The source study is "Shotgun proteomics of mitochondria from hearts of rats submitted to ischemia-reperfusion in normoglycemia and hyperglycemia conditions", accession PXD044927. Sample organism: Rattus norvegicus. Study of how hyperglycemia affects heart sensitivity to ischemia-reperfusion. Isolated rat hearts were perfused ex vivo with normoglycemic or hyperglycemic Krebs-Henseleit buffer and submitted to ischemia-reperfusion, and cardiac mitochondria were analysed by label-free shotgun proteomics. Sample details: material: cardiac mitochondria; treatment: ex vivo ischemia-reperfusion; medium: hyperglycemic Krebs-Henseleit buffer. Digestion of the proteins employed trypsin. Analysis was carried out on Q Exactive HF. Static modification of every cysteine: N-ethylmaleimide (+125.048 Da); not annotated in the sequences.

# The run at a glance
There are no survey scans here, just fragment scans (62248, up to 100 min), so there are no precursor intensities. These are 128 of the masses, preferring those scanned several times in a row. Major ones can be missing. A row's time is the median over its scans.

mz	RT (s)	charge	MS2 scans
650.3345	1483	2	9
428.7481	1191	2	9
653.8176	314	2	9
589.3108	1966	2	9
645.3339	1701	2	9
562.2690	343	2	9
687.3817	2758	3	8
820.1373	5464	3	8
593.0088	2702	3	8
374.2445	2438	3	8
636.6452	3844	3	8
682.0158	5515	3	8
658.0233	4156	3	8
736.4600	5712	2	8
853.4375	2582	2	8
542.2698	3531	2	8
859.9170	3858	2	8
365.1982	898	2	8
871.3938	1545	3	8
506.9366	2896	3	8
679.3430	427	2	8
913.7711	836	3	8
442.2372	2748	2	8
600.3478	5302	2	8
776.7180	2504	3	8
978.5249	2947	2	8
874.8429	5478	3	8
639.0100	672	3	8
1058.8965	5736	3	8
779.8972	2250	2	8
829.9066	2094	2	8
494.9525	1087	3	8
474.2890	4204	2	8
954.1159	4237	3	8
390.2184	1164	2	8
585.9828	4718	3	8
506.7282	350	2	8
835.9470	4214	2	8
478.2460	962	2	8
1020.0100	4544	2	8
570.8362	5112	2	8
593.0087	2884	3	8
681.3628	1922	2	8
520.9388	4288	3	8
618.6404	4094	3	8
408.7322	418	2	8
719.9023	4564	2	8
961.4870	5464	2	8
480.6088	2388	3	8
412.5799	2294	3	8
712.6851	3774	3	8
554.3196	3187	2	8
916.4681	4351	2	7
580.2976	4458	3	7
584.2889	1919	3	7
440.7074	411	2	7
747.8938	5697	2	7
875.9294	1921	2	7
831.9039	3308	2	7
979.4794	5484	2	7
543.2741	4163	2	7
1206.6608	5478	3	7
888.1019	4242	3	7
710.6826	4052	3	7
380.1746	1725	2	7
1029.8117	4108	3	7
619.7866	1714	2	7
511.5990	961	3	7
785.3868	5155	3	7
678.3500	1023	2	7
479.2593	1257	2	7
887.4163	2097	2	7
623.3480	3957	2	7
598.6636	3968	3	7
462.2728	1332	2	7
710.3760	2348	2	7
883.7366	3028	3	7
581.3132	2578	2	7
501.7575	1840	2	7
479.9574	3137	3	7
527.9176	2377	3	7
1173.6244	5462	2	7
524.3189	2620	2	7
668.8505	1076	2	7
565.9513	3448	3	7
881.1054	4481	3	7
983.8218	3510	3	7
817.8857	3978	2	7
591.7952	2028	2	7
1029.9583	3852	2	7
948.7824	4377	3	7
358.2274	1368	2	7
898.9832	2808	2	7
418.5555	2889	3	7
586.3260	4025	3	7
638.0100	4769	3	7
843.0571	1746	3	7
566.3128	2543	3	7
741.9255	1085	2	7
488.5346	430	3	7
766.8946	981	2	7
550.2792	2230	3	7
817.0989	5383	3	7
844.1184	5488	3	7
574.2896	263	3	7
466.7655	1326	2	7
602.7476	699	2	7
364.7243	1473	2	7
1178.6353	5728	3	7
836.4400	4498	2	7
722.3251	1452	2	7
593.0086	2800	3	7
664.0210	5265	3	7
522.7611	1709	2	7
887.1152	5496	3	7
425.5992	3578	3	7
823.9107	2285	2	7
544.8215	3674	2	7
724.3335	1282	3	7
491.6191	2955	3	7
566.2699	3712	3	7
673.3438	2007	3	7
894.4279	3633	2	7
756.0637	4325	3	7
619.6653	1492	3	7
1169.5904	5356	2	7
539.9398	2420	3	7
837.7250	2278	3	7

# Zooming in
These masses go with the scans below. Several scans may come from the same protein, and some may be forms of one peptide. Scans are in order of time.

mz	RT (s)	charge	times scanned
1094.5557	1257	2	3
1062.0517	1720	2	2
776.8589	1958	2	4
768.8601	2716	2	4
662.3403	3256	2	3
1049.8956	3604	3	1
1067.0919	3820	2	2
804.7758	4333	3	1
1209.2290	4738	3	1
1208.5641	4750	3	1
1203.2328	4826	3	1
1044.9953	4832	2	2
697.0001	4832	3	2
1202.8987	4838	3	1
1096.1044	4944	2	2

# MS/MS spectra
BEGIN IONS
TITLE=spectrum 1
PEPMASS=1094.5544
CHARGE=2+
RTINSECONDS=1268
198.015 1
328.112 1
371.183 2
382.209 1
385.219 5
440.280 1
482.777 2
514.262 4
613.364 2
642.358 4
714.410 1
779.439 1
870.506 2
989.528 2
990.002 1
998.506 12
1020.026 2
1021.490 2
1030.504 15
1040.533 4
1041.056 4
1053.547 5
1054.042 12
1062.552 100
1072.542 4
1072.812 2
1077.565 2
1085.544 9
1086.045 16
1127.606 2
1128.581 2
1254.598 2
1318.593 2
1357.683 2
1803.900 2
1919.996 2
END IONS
Hits:
1) IRDEM[Oxidation]VATEQERTPLQQK [90%]
Identified fragments:
1062.552: p-CH4SO 2+
1086.045: p-NH3 2+
1085.544: p-H2O 2+
385.219: b(3)
514.262: b(4)
613.364: y(5)
1254.598: b(11)-CH4SO
1127.606: y(9)
1357.683: y(11)
1021.490: b(17) 2+
870.506: y(7)
1803.900: y(15)
1318.593: b(11)
714.410: y(6)

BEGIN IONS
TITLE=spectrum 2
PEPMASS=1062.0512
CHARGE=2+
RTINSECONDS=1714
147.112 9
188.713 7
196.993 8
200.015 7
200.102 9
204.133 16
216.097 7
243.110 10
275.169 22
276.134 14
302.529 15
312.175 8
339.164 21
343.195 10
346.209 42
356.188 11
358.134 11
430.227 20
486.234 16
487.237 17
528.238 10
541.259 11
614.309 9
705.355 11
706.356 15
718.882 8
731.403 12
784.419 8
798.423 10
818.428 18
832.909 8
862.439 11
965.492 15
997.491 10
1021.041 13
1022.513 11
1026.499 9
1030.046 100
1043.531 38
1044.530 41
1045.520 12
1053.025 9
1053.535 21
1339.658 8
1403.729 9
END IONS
Hits:
1) AVNQDKKNM[Oxidation]LFSGTNIAAGK [99%]
Identified fragments:
1030.046: p-CH4SO 2+
346.209: y(4)
275.169: y(3)
1053.535: p-NH3 2+
818.428: y(9)
204.133: y(2)
965.492: y(10)
1045.520: b(9)
731.403: y(8)
358.134: int NQD
528.238: b(5)
798.423: y(15) 2+
1053.025: p-H2O 2+
200.102: int AAG
147.112: y(1)
832.909: b(15) 2+
784.419: b(7)
1339.658: y(13)

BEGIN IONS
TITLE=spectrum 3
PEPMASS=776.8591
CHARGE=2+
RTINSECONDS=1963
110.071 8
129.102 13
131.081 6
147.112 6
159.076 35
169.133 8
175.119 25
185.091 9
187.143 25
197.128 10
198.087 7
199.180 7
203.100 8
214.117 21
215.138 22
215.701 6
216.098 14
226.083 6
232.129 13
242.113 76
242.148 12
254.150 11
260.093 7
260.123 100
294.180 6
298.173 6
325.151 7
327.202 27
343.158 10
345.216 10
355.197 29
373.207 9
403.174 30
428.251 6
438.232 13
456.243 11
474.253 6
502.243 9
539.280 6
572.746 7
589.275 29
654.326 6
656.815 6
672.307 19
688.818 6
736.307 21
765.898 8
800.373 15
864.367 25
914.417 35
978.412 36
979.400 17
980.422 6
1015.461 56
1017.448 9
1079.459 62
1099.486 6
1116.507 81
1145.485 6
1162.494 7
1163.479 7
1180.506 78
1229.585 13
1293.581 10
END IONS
Hits:
1) TGTLTTNQM[Oxidation]SVCR [99%]
Identified fragments:
260.123: b(3)
1116.507: y(9)-CH4SO
1180.506: y(9)
242.113: b(3)-H2O
1079.459: y(8)
1015.461: y(8)-CH4SO
978.412: y(7)
159.076: b(2)
914.417: y(7)-CH4SO
403.174: y(2)
589.275: y(4)
355.197: b(4)-H2O
864.367: y(6)
187.143: int TL-CO
175.119: y(1)
215.138: int TL
736.307: y(5)
672.307: y(5)-CH4SO
800.373: b(8)-NH3
216.098: int TN
232.129: a(3)
1229.585: y(10)-CH4SO
456.243: b(5)-H2O
197.128: int TL-H2O
1293.581: y(10)
502.243: y(3)
373.207: b(4)
185.091: int TT-H2O
203.100: int TT
198.087: int TN-H2O
1162.494: y(9)-H2O
1163.479: y(9)-NH3
131.081: a(2)
474.253: b(5)
688.818: y(11)-H2O 2+

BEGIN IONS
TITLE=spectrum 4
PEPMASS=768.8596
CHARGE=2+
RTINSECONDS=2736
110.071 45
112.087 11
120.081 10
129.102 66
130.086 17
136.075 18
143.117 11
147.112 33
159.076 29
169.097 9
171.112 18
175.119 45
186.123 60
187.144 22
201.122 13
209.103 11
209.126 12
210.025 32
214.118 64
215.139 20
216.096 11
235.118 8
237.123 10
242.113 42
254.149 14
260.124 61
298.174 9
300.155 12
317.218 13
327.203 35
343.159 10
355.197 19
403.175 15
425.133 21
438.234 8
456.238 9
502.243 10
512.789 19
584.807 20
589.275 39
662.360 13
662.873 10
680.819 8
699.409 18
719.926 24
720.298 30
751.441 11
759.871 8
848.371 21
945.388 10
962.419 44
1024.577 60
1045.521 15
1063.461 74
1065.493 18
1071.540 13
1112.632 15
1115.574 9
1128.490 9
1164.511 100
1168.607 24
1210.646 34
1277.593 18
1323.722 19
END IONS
Compared with scan 3, the neutral mass is about 16.00 Da lighter. Recurring here: that scan's b(2), b(3), y(1), y(2), y(3) and y(4). Shifted by that mass: that scan's y(6) to 848.371, y(7) to 962.419, y(8) to 1063.461, y(9) to 1164.511, y(10) to 1277.593.
Hits:
1) TGTLTTNQMSVCR [99%]
Identified fragments:
1164.511: y(9)
1063.461: y(8)
260.124: b(3)
175.119: y(1)
962.419: y(7)
242.113: b(3)-H2O
589.275: y(4)
159.076: b(2)
848.371: y(6)
355.197: b(4)-H2O
1277.593: y(10)
403.175: y(2)
112.087: immonium R-NH3
502.243: y(3)
945.388: y(7)-NH3
680.819: y(11)-H2O 2+

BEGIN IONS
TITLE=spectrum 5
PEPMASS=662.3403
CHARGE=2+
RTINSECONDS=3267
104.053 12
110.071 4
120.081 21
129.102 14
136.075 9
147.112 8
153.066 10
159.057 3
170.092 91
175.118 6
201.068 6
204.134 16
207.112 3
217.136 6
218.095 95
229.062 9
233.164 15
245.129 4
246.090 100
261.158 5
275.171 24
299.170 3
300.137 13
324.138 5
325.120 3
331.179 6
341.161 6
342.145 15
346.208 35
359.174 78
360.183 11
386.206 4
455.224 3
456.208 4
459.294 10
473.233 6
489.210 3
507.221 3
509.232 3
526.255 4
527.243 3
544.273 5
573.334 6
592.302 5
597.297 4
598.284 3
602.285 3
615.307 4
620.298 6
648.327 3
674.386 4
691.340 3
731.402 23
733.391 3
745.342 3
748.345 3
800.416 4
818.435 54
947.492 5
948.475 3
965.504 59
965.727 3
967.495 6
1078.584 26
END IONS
Relative to scan 2, this peptide measures about 799.42 Da lighter. Shared peaks include that scan's y(1), y(2), y(3), y(4), y(8), y(9) and y(10).
Hits:
1) NMLFSGTNIAAGK [99%]
Identified fragments:
246.090: b(2)
218.095: a(2)
359.174: b(3)
965.504: y(10)
818.435: y(9)
346.208: y(4)
1078.584: y(11)
275.171: y(3)
731.402: y(8)
120.081: immonium F
204.134: y(2)
233.164: int LF-CO
342.145: b(3)-NH3
129.102: y(1)-H2O
104.053: immonium M
459.294: y(5)
229.062: b(2)-NH3
147.112: y(1)
573.334: y(6)
217.136: int ML-CO
341.161: b(3)-H2O
331.179: a(3)
947.492: y(10)-H2O
261.158: int LF
674.386: y(7)
245.129: int ML
948.475: y(10)-NH3
489.210: b(4)-NH3
299.170: int NIA

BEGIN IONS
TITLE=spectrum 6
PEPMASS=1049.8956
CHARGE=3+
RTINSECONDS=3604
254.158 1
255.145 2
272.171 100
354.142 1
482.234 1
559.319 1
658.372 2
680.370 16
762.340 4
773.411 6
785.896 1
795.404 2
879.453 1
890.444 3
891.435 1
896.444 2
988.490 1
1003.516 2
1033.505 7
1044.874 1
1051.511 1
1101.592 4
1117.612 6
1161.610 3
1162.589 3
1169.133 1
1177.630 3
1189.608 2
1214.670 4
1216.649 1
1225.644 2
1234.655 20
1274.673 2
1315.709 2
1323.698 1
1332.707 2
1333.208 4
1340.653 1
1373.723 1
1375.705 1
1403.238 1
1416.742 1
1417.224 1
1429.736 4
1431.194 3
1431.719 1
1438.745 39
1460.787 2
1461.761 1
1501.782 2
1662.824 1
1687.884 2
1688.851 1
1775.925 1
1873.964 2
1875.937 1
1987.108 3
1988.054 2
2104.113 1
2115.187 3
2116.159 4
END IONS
Hits:
1) STTLRVDQSILTGESVSVIKHTDPVPDPR [99%]
Identified fragments:
272.171: y(2)
1438.745: b(27) 2+
1234.655: b(23) 2+
680.370: y(6)
1033.505: y(9)
773.411: b(7)
1117.612: b(21)-H2O 2+
1101.592: b(10)
1214.670: b(11)
1429.736: b(27)-H2O 2+
1333.208: b(25) 2+ iso1
1987.108: b(19)
1161.610: y(10)
2115.187: b(20)
1225.644: b(23)-H2O 2+
1501.782: b(14)
1274.673: y(11)
1315.709: b(12)
255.145: y(2)-NH3
1873.964: b(18)
1687.884: b(16)
795.404: y(7)
1460.787: y(13)
1332.707: b(25) 2+
658.372: b(12) 2+
896.444: y(8)
879.453: b(17)-NH3 2+
482.234: int KHTD
354.142: int HTD
559.319: b(5)
1775.925: y(16)
988.490: b(9)
785.896: b(15)-H2O 2+
254.158: y(2)-H2O
1323.698: b(25)-H2O 2+

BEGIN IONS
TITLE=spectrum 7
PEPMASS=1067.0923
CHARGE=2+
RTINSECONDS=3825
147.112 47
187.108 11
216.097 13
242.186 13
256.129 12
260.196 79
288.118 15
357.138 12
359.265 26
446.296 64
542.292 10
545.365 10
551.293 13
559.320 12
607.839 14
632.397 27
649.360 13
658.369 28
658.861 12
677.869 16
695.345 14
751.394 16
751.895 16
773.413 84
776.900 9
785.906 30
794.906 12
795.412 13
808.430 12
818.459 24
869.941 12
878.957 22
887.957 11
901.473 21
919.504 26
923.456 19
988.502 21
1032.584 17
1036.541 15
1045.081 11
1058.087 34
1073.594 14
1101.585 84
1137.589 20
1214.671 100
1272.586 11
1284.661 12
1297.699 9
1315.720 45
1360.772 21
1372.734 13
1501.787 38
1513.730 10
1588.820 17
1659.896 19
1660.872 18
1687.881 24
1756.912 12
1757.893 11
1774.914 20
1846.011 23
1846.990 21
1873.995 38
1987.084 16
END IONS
Against scan 6, this peptide measures about 1014.49 Da lighter. Shared peaks include scan 6's b(10), b(11), b(12), b(12) 2+, b(14), b(16), b(18) and b(19). Shifted by that mass: scan 6's y(10) to 147.112 (y(1) here), y(13) to 446.296 (y(4) here).
Hits:
1) STTLRVDQSILTGESVSVIK [99%]
Identified fragments:
1214.671: b(11)
1101.585: b(10)
773.413: b(7)
260.196: y(2)
446.296: y(4)
147.112: y(1)
1315.720: b(12)
1873.995: b(18)
1501.787: b(14)
1058.087: p-H2O 2+
785.906: b(15)-H2O 2+
658.369: b(12) 2+
632.397: y(6)
919.504: y(9)
359.265: y(3)
1687.881: b(16)
818.459: y(8)
878.957: b(17)-H2O 2+
901.473: b(8)
988.502: b(9)
1360.772: y(13)
1774.914: b(17)
1659.896: a(16)
1588.820: b(15)
1032.584: y(10)
751.895: b(14) 2+ iso1
1987.084: b(19)
751.394: b(14) 2+
677.869: b(13)-H2O 2+
288.118: int TGE
1073.594: a(10)
607.839: b(11) 2+
551.293: b(10) 2+
1372.734: b(13)
242.186: y(2)-H2O
649.360: b(12)-H2O 2+
795.412: b(15) 2+ iso1
1756.912: b(17)-H2O
559.320: b(5)
794.906: b(15) 2+
1757.893: b(17)-NH3
187.108: int SV
887.957: b(17) 2+
545.365: y(5)
542.292: b(5)-NH3
1297.699: b(12)-H2O
Likely also present: SQEQM[Oxidation]DNFTLDINTAYAR/2 at m/z 1066.98, with b(2) 216.097, y(6) 695.345, y(7) 808.430, y(8) 923.456, y(9) 1036.541, y(10) 1137.589, y(11) 1284.661, y(13) 1513.730

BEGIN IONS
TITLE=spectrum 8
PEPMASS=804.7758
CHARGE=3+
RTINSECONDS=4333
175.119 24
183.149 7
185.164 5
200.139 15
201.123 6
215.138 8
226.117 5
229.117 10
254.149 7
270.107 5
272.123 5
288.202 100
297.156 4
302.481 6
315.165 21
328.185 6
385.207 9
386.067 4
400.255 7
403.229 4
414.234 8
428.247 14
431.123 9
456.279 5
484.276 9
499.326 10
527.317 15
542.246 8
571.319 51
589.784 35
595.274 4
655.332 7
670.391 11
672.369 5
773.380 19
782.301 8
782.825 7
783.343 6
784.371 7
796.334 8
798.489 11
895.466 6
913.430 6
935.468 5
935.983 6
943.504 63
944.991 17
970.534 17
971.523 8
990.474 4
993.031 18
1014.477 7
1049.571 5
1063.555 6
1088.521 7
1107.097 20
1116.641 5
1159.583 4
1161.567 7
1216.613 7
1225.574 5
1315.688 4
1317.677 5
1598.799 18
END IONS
Hits:
1) AKDIVPGDIVEIAVGDKVPADIR + a sodium ion in place of a proton (+21.982 Da) (site open) [90%]
Identified fragments:
288.202: y(2)
943.504: y(18) 2+
571.319: y(5)
175.119: y(1)
315.165: b(3)
1107.097: y(21) 2+
993.031: y(19) 2+
970.534: y(9)
200.139: b(2)
527.317: b(5)
428.247: b(4)
670.391: y(6)
798.489: y(7)
499.326: a(5)
229.117: int DI
385.207: int GDIV
400.255: a(4)
254.149: int VPG
201.123: int DI-CO
328.185: int DIV
456.279: int KDIV
1049.571: y(20) 2+
672.369: b(13) 2+
272.123: int VGD
270.107: int PGD
403.229: y(3)
297.156: b(3)-H2O
1159.583: b(11)

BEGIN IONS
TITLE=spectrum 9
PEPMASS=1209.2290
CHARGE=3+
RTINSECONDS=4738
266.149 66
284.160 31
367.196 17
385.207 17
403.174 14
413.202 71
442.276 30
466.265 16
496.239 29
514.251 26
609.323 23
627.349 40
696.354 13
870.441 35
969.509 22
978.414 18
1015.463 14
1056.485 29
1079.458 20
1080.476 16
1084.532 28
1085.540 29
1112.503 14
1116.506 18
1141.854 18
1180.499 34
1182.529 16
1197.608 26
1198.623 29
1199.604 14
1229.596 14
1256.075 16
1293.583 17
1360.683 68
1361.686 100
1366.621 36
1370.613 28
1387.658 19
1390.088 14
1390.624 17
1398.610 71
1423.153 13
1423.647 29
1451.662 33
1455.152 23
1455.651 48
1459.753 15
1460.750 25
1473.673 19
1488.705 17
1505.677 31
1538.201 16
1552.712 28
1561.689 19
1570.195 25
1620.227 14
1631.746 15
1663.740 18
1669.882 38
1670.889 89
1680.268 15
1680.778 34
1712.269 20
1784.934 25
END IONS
Hits:
1) SLPSVETLGCTSVICSDKTGTLTTNQM[Oxidation]SVCR picked at isotope +3 [99%]
Identified fragments:
413.202: int PSVE
1398.610: y(23) 2+
266.149: int PSV-H2O
1455.651: y(24) 2+ iso1
1366.621: y(23)-CH4SO 2+
1180.499: y(9)
1680.778: y(14)
1451.662: y(12)
284.160: int PSV
1505.677: y(25) 2+
1423.647: y(24)-CH4SO 2+ iso1
1552.712: y(13)
514.251: int PSVET
1570.195: y(26) 2+
1455.152: y(24) 2+
1079.458: y(8)
1473.673: y(25)-CH4SO 2+
1561.689: y(26)-NH3 2+
1387.658: y(12)-CH4SO
978.414: y(7)
1116.506: y(9)-CH4SO
1488.705: y(13)-CH4SO
385.207: b(4)
367.196: b(4)-H2O
1293.583: y(10)
466.265: b(5)-H2O
1256.075: y(21) 2+
1538.201: y(26)-CH4SO 2+
1229.596: y(10)-CH4SO
1015.463: y(8)-CH4SO
403.174: y(2)
1112.503: y(18) 2+
1390.088: y(23)-NH3 2+
1423.153: y(24)-CH4SO 2+
696.354: b(7)-H2O

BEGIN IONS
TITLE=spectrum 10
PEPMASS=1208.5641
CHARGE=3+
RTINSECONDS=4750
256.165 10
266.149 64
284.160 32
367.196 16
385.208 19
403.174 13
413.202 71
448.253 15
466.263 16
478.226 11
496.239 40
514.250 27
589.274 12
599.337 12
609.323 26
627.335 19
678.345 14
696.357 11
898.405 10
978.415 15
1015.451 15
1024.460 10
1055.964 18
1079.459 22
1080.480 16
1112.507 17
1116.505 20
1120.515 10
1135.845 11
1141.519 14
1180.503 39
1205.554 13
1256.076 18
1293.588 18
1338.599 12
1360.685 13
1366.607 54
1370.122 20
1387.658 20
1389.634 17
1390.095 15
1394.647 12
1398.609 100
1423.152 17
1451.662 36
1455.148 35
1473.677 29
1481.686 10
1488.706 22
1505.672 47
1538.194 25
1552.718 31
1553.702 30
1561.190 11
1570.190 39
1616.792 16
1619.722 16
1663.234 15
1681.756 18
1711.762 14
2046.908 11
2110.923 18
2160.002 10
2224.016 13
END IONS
Hits:
1) SLPSVETLGCTSVICSDKTGTLTTNQM[Oxidation]SVCR picked at isotope +1 [99%]
Identified fragments:
1398.609: y(23) 2+
413.202: int PSVE
266.149: int PSV-H2O
1366.607: y(23)-CH4SO 2+
1505.672: y(25) 2+
1570.190: y(26) 2+
1180.503: y(9)
1451.662: y(12)
1455.148: y(24) 2+
284.160: int PSV
1552.718: y(13)
1473.677: y(25)-CH4SO 2+
514.250: int PSVET
1538.194: y(26)-CH4SO 2+
1488.706: y(13)-CH4SO
1079.459: y(8)
1116.505: y(9)-CH4SO
1387.658: y(12)-CH4SO
1370.122: y(22) 2+
385.208: b(4)
627.335: int PSVETL
1055.964: y(17) 2+
1256.076: y(21) 2+
2110.923: y(17)
1293.588: y(10)
1112.507: b(10)
1423.152: y(24)-CH4SO 2+
1389.634: y(23)-H2O 2+
1616.792: y(14)-CH4SO
367.196: b(4)-H2O
1619.722: y(27) 2+
466.263: b(5)-H2O
978.415: y(7)
1663.234: y(28) 2+
1390.095: y(23)-NH3 2+
1711.762: y(29) 2+
1141.519: y(29) 3+
403.174: y(2)
2224.016: y(18)
1205.554: y(20) 2+
589.274: y(4)
1394.647: y(11)
1561.190: y(26)-H2O 2+
2046.908: y(17)-CH4SO
696.357: b(7)-H2O
898.405: y(15) 2+
2160.002: y(18)-CH4SO

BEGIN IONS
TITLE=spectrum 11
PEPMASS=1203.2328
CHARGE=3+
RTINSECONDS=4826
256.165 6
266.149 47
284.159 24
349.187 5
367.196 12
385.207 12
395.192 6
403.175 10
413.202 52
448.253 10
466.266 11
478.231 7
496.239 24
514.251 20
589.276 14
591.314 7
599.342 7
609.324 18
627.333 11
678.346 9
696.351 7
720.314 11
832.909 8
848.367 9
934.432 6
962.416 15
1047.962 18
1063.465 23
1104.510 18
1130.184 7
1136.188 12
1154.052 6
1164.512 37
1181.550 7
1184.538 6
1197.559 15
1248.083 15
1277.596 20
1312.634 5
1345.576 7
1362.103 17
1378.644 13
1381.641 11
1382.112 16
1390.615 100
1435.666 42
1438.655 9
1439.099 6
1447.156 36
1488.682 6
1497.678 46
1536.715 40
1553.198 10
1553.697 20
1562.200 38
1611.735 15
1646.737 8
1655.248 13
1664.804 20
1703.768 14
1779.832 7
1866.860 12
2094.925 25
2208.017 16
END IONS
Hits:
1) SLPSVETLGCTSVICSDKTGTLTTNQMSVCR picked at isotope +1 [99%]
Identified fragments:
1390.615: y(23) 2+
413.202: int PSVE
266.149: int PSV-H2O
1497.678: y(25) 2+
1435.666: y(12)
1536.715: y(13)
1562.200: y(26) 2+
1164.512: y(9)
1447.156: y(24) 2+
2094.925: y(17)
284.159: int PSV
1063.465: y(8)
1664.804: y(14)
1277.596: y(10)
1553.697: y(26)-NH3 2+
514.251: int PSVET
1104.510: y(18) 2+
1047.962: y(17) 2+
1362.103: y(22) 2+
1382.112: y(23)-NH3 2+
2208.017: y(18)
1197.559: y(20) 2+
1611.735: y(27) 2+
962.416: y(7)
1248.083: y(21) 2+
589.276: y(4)
1703.768: y(29) 2+
1655.248: y(28) 2+
1378.644: y(11)
385.207: b(4)
1866.860: y(16)
367.196: b(4)-H2O
1136.188: y(29) 3+
720.314: y(5)
627.333: int PSVETL
466.266: b(5)-H2O
403.175: y(2)
1553.198: b(28) 2+
848.367: y(6)
1438.655: y(24)-NH3 2+
1646.737: y(28)-NH3 2+
832.909: y(14) 2+
1779.832: y(15)
696.351: b(7)-H2O
1154.052: y(19) 2+
1488.682: y(25)-H2O 2+

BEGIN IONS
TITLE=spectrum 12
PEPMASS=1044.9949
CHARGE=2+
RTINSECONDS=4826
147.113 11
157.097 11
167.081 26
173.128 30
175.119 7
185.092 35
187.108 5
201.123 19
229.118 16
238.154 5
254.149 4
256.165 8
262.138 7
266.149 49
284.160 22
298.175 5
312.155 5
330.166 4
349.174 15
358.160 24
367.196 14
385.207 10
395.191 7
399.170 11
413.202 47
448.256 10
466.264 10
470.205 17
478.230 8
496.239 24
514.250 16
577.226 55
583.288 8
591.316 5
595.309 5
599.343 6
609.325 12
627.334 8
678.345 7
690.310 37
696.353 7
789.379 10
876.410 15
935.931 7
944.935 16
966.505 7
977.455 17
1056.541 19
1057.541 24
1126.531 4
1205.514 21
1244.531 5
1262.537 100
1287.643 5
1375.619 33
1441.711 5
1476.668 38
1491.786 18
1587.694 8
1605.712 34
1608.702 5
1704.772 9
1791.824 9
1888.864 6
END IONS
Hits:
1) SLPSVETLGCTSVICSDK [99%]
Identified fragments:
1262.537: y(10)
577.226: y(4)
266.149: int PSV-H2O
413.202: int PSVE
1476.668: y(12)
690.310: y(5)
185.092: int PS
1605.712: y(13)
1375.619: y(11)
173.128: a(2)
167.081: int PS-H2O
284.160: int PSV
1205.514: y(9)
201.123: b(2)
977.455: y(8)
944.935: y(16) 2+
229.118: int VE
514.250: int PSVET
349.174: y(3)
876.410: y(7)
367.196: b(4)-H2O
157.097: int PS-CO
147.113: y(1)
385.207: b(4)
789.379: y(6)
466.264: b(5)-H2O
1791.824: y(15)
1704.772: y(14)
1587.694: y(13)-H2O
627.334: int PSVETL
262.138: y(2)
935.931: y(16)-H2O 2+
696.353: b(7)-H2O
1888.864: y(16)
312.155: int VET-H2O
187.108: int SV
595.309: b(6)-H2O
298.175: b(3)
1244.531: y(10)-H2O
330.166: int VET
Likely also present: CIGAIAM[Oxidation]TEPGAGSDLQGVR/2 at m/z 1044.00, with y(1) 175.119, b(3) 399.170, b(4) 470.205, b(5) 583.288, y(11) 1056.541

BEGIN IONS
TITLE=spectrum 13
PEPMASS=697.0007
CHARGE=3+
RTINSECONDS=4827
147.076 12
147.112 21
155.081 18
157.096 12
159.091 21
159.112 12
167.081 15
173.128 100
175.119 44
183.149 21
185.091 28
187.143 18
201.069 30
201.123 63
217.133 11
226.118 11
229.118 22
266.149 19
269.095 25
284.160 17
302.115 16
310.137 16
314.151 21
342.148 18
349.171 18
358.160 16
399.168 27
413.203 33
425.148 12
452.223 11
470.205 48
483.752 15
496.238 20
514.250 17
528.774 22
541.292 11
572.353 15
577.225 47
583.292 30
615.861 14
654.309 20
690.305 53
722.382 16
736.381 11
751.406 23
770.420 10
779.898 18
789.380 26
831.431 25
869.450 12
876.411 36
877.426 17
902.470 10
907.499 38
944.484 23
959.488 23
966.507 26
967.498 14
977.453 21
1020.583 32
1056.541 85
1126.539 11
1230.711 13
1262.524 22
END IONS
Same neutral mass as scan 12, at another charge and at about the same time. The peaks in common include that scan's y(1), y(3), y(4), y(5), y(6), y(7), y(8) and y(10).
Hits:
1) SLPSVETLGCTSVICSDK [95%]
Identified fragments:
173.128: a(2)
201.123: b(2)
690.305: y(5)
577.225: y(4)
876.411: y(7)
413.203: int PSVE
789.380: y(6)
1262.524: y(10)
147.112: y(1)
977.453: y(8)
266.149: int PSV-H2O
349.171: y(3)
514.250: int PSVET
284.160: int PSV
Likely also present: CIGAIAM[Oxidation]TEPGAGSDLQGVR/3 at m/z 696.33, with y(1) 175.119, b(2) 342.148, b(3) 399.168, b(4) 470.205, y(8) 831.431, y(9) 902.470, y(10) 959.488, y(11) 1056.541

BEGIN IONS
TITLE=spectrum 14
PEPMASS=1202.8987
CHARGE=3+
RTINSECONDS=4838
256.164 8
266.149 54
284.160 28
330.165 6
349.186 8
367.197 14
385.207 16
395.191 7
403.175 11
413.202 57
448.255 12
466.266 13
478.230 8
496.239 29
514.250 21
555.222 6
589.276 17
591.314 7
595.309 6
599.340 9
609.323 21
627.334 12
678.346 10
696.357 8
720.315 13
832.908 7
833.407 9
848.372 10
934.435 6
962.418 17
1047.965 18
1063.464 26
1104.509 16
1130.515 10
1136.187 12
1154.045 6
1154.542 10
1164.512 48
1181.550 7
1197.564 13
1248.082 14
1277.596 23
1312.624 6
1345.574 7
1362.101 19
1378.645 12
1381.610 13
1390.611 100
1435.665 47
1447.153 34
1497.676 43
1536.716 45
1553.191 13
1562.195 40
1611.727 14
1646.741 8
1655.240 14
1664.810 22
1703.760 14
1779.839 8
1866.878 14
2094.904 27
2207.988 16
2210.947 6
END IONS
Compared with scan 13, this peptide measures about 1517.69 Da heavier. Shifted by that mass: scan 13's y(1) to 1664.810 (y(14) here), y(3) to 1866.878 (y(16) here), y(4) to 2094.904 (y(17) here), y(5) to 2207.988 (y(18) here).
Hits:
1) SLPSVETLGCTSVICSDKTGTLTTNQMSVCR [99%]
Identified fragments:
1390.611: y(23) 2+
413.202: int PSVE
266.149: int PSV-H2O
1164.512: y(9)
1435.665: y(12)
1536.716: y(13)
1497.676: y(25) 2+
1562.195: y(26) 2+
1447.153: y(24) 2+
284.160: int PSV
2094.904: y(17)
1063.464: y(8)
1277.596: y(10)
1664.810: y(14)
514.250: int PSVET
1362.101: y(22) 2+
1047.965: y(17) 2+
962.418: y(7)
589.276: y(4)
385.207: b(4)
1104.509: y(18) 2+
2207.988: y(18)
367.197: b(4)-H2O
1248.082: y(21) 2+
1703.760: y(29) 2+
1655.240: y(28) 2+
1611.727: y(27) 2+
1866.878: y(16)
1381.610: y(23)-H2O 2+
466.266: b(5)-H2O
1553.191: y(26)-H2O 2+
1197.564: y(20) 2+
720.315: y(5)
1136.187: y(29) 3+
627.334: int PSVETL
1378.645: y(11)
403.175: y(2)
848.372: y(6)
1154.542: y(19) 2+ iso1
833.407: y(14) 2+ iso1
696.357: b(7)-H2O
1646.741: y(28)-NH3 2+
1779.839: y(15)
832.908: y(14) 2+
1154.045: y(19) 2+
330.165: int VET
595.309: b(6)-H2O

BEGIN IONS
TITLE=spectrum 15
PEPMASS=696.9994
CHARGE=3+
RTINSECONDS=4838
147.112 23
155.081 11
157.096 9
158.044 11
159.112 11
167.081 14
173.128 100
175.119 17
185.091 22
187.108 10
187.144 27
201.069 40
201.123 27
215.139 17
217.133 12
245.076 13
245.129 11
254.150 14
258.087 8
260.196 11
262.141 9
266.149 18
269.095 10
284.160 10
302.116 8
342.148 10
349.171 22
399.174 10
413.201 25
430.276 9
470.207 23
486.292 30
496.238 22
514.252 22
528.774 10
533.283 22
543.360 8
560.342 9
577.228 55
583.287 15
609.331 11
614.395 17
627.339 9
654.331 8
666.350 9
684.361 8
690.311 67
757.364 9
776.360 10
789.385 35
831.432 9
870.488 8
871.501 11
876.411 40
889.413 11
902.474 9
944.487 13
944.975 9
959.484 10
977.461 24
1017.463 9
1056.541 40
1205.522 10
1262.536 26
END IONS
The same neutral mass as scan 12, at another charge and at about the same time. Shared peaks include that scan's y(3), y(4), y(5), y(6), y(7), y(8), y(9) and y(10).
Hits:
1) SLPSVETLGCTSVICSDK [95%]
Identified fragments:
173.128: a(2)
690.311: y(5)
577.228: y(4)
876.411: y(7)
789.385: y(6)
201.123: b(2)
1262.536: y(10)
413.201: int PSVE
977.461: y(8)
147.112: y(1)
349.171: y(3)
514.252: int PSVET
266.149: int PSV-H2O
284.160: int PSV
1205.522: y(9)
262.141: y(2)
Likely also present: CIGAIAM[Oxidation]TEPGAGSDLQGVR/3 at m/z 696.33, with y(1) 175.119, b(2) 342.148, b(4) 470.207, b(5) 583.287, b(6) 654.331, y(8) 831.432, y(10) 959.484, y(11) 1056.541

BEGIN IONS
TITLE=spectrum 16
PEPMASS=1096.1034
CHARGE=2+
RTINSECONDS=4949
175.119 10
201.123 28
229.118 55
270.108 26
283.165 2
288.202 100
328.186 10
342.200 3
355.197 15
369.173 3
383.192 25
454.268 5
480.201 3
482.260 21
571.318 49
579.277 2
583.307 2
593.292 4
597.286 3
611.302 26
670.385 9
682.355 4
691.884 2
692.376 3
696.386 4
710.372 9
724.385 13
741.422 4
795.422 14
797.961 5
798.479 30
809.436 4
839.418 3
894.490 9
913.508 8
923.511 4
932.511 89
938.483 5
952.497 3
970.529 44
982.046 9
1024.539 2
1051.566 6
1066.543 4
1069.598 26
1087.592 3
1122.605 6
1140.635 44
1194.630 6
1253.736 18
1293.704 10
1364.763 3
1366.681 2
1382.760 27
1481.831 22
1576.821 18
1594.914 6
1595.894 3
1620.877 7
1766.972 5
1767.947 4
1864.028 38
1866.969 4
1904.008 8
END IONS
Against scan 8, this peptide measures about 221.11 Da lighter. The peaks in common include scan 8's y(1), y(2), y(5), y(6), y(7) and y(9). Shifted by that mass: scan 8's b(11) to 938.483 (b(9) here).
Hits:
1) DIVPGDIVEIAVGDKVPADIR [99%]
Identified fragments:
288.202: y(2)
932.511: y(18) 2+
229.118: b(2)
571.318: y(5)
1140.635: y(11)
970.529: y(9)
1864.028: y(18)
798.479: y(7)
201.123: a(2)
1382.760: y(13)
611.302: int PGDIVE
270.108: int PGD
1069.598: y(10)
383.192: int PGDI
1481.831: y(14)
482.260: b(5)
328.186: b(3)
175.119: y(1)
710.372: b(7)
670.385: y(6)
982.046: y(19) 2+
1904.008: b(19)
913.508: y(8)
1620.877: b(16)
1122.605: b(11)
1594.914: y(15)
1051.566: b(10)
454.268: a(5)
797.961: y(15) 2+
938.483: b(9)
1766.972: y(17)
809.436: b(8)
741.422: y(14) 2+
923.511: y(18)-H2O 2+
369.173: int VPGD
952.497: b(19) 2+
597.286: b(6)
1087.592: p-NH3 2+
1364.763: y(13)-H2O
342.200: int IVE
691.884: y(13) 2+
579.277: b(6)-H2O

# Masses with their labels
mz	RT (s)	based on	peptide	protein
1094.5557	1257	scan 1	IRDEM[Oxidation]VATEQERTPLQQK	Atp2a2
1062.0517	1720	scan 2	AVNQDKKNM[Oxidation]LFSGTNIAAGK	Atp2a2 (or a close relative)
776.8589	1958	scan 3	TGTLTTNQM[Oxidation]SVCR	Atp2a2 (or a close relative)
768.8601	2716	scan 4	TGTLTTNQMSVCR	Atp2a2 (or a close relative)
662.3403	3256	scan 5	NMLFSGTNIAAGK	Atp2a2 (or a close relative)
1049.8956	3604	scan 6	STTLRVDQSILTGESVSVIKHTDPVPDPR	Atp2a2 (or a close relative)
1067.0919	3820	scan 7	STTLRVDQSILTGESVSVIK	Atp2a2 (or a close relative)
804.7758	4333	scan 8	AKDIVPGDIVEIAVGDKVPADIR with a sodium ion in place of a proton (+21.982 Da) (unlocalised)	Atp2a2
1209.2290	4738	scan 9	SLPSVETLGCTSVICSDKTGTLTTNQM[Oxidation]SVCR picked at isotope +3	Atp2a2 (or a close relative)
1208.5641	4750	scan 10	SLPSVETLGCTSVICSDKTGTLTTNQM[Oxidation]SVCR picked at isotope +1	Atp2a2 (or a close relative)
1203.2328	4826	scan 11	SLPSVETLGCTSVICSDKTGTLTTNQMSVCR picked at isotope +1	Atp2a2 (or a close relative)
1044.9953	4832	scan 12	SLPSVETLGCTSVICSDK	Atp2a2 (or a close relative)
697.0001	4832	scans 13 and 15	SLPSVETLGCTSVICSDK	Atp2a2 (or a close relative)
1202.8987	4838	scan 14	SLPSVETLGCTSVICSDKTGTLTTNQMSVCR	Atp2a2 (or a close relative)
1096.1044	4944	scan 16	DIVPGDIVEIAVGDKVPADIR	Atp2a2

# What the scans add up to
- Scans 1, 2, 3, 4, 5, 6, 7, 8, 9, 10, 11, 12, 13, 14, 15 and 16: 10 peptides of Sarcoplasmic/endoplasmic reticulum calcium ATPase 2 (Atp2a2, P11507). These scans cover residues 142-164, 170-218, 235-252 and 335-365 of its 1043 residues. 7 of the peptides could also come from a close relative.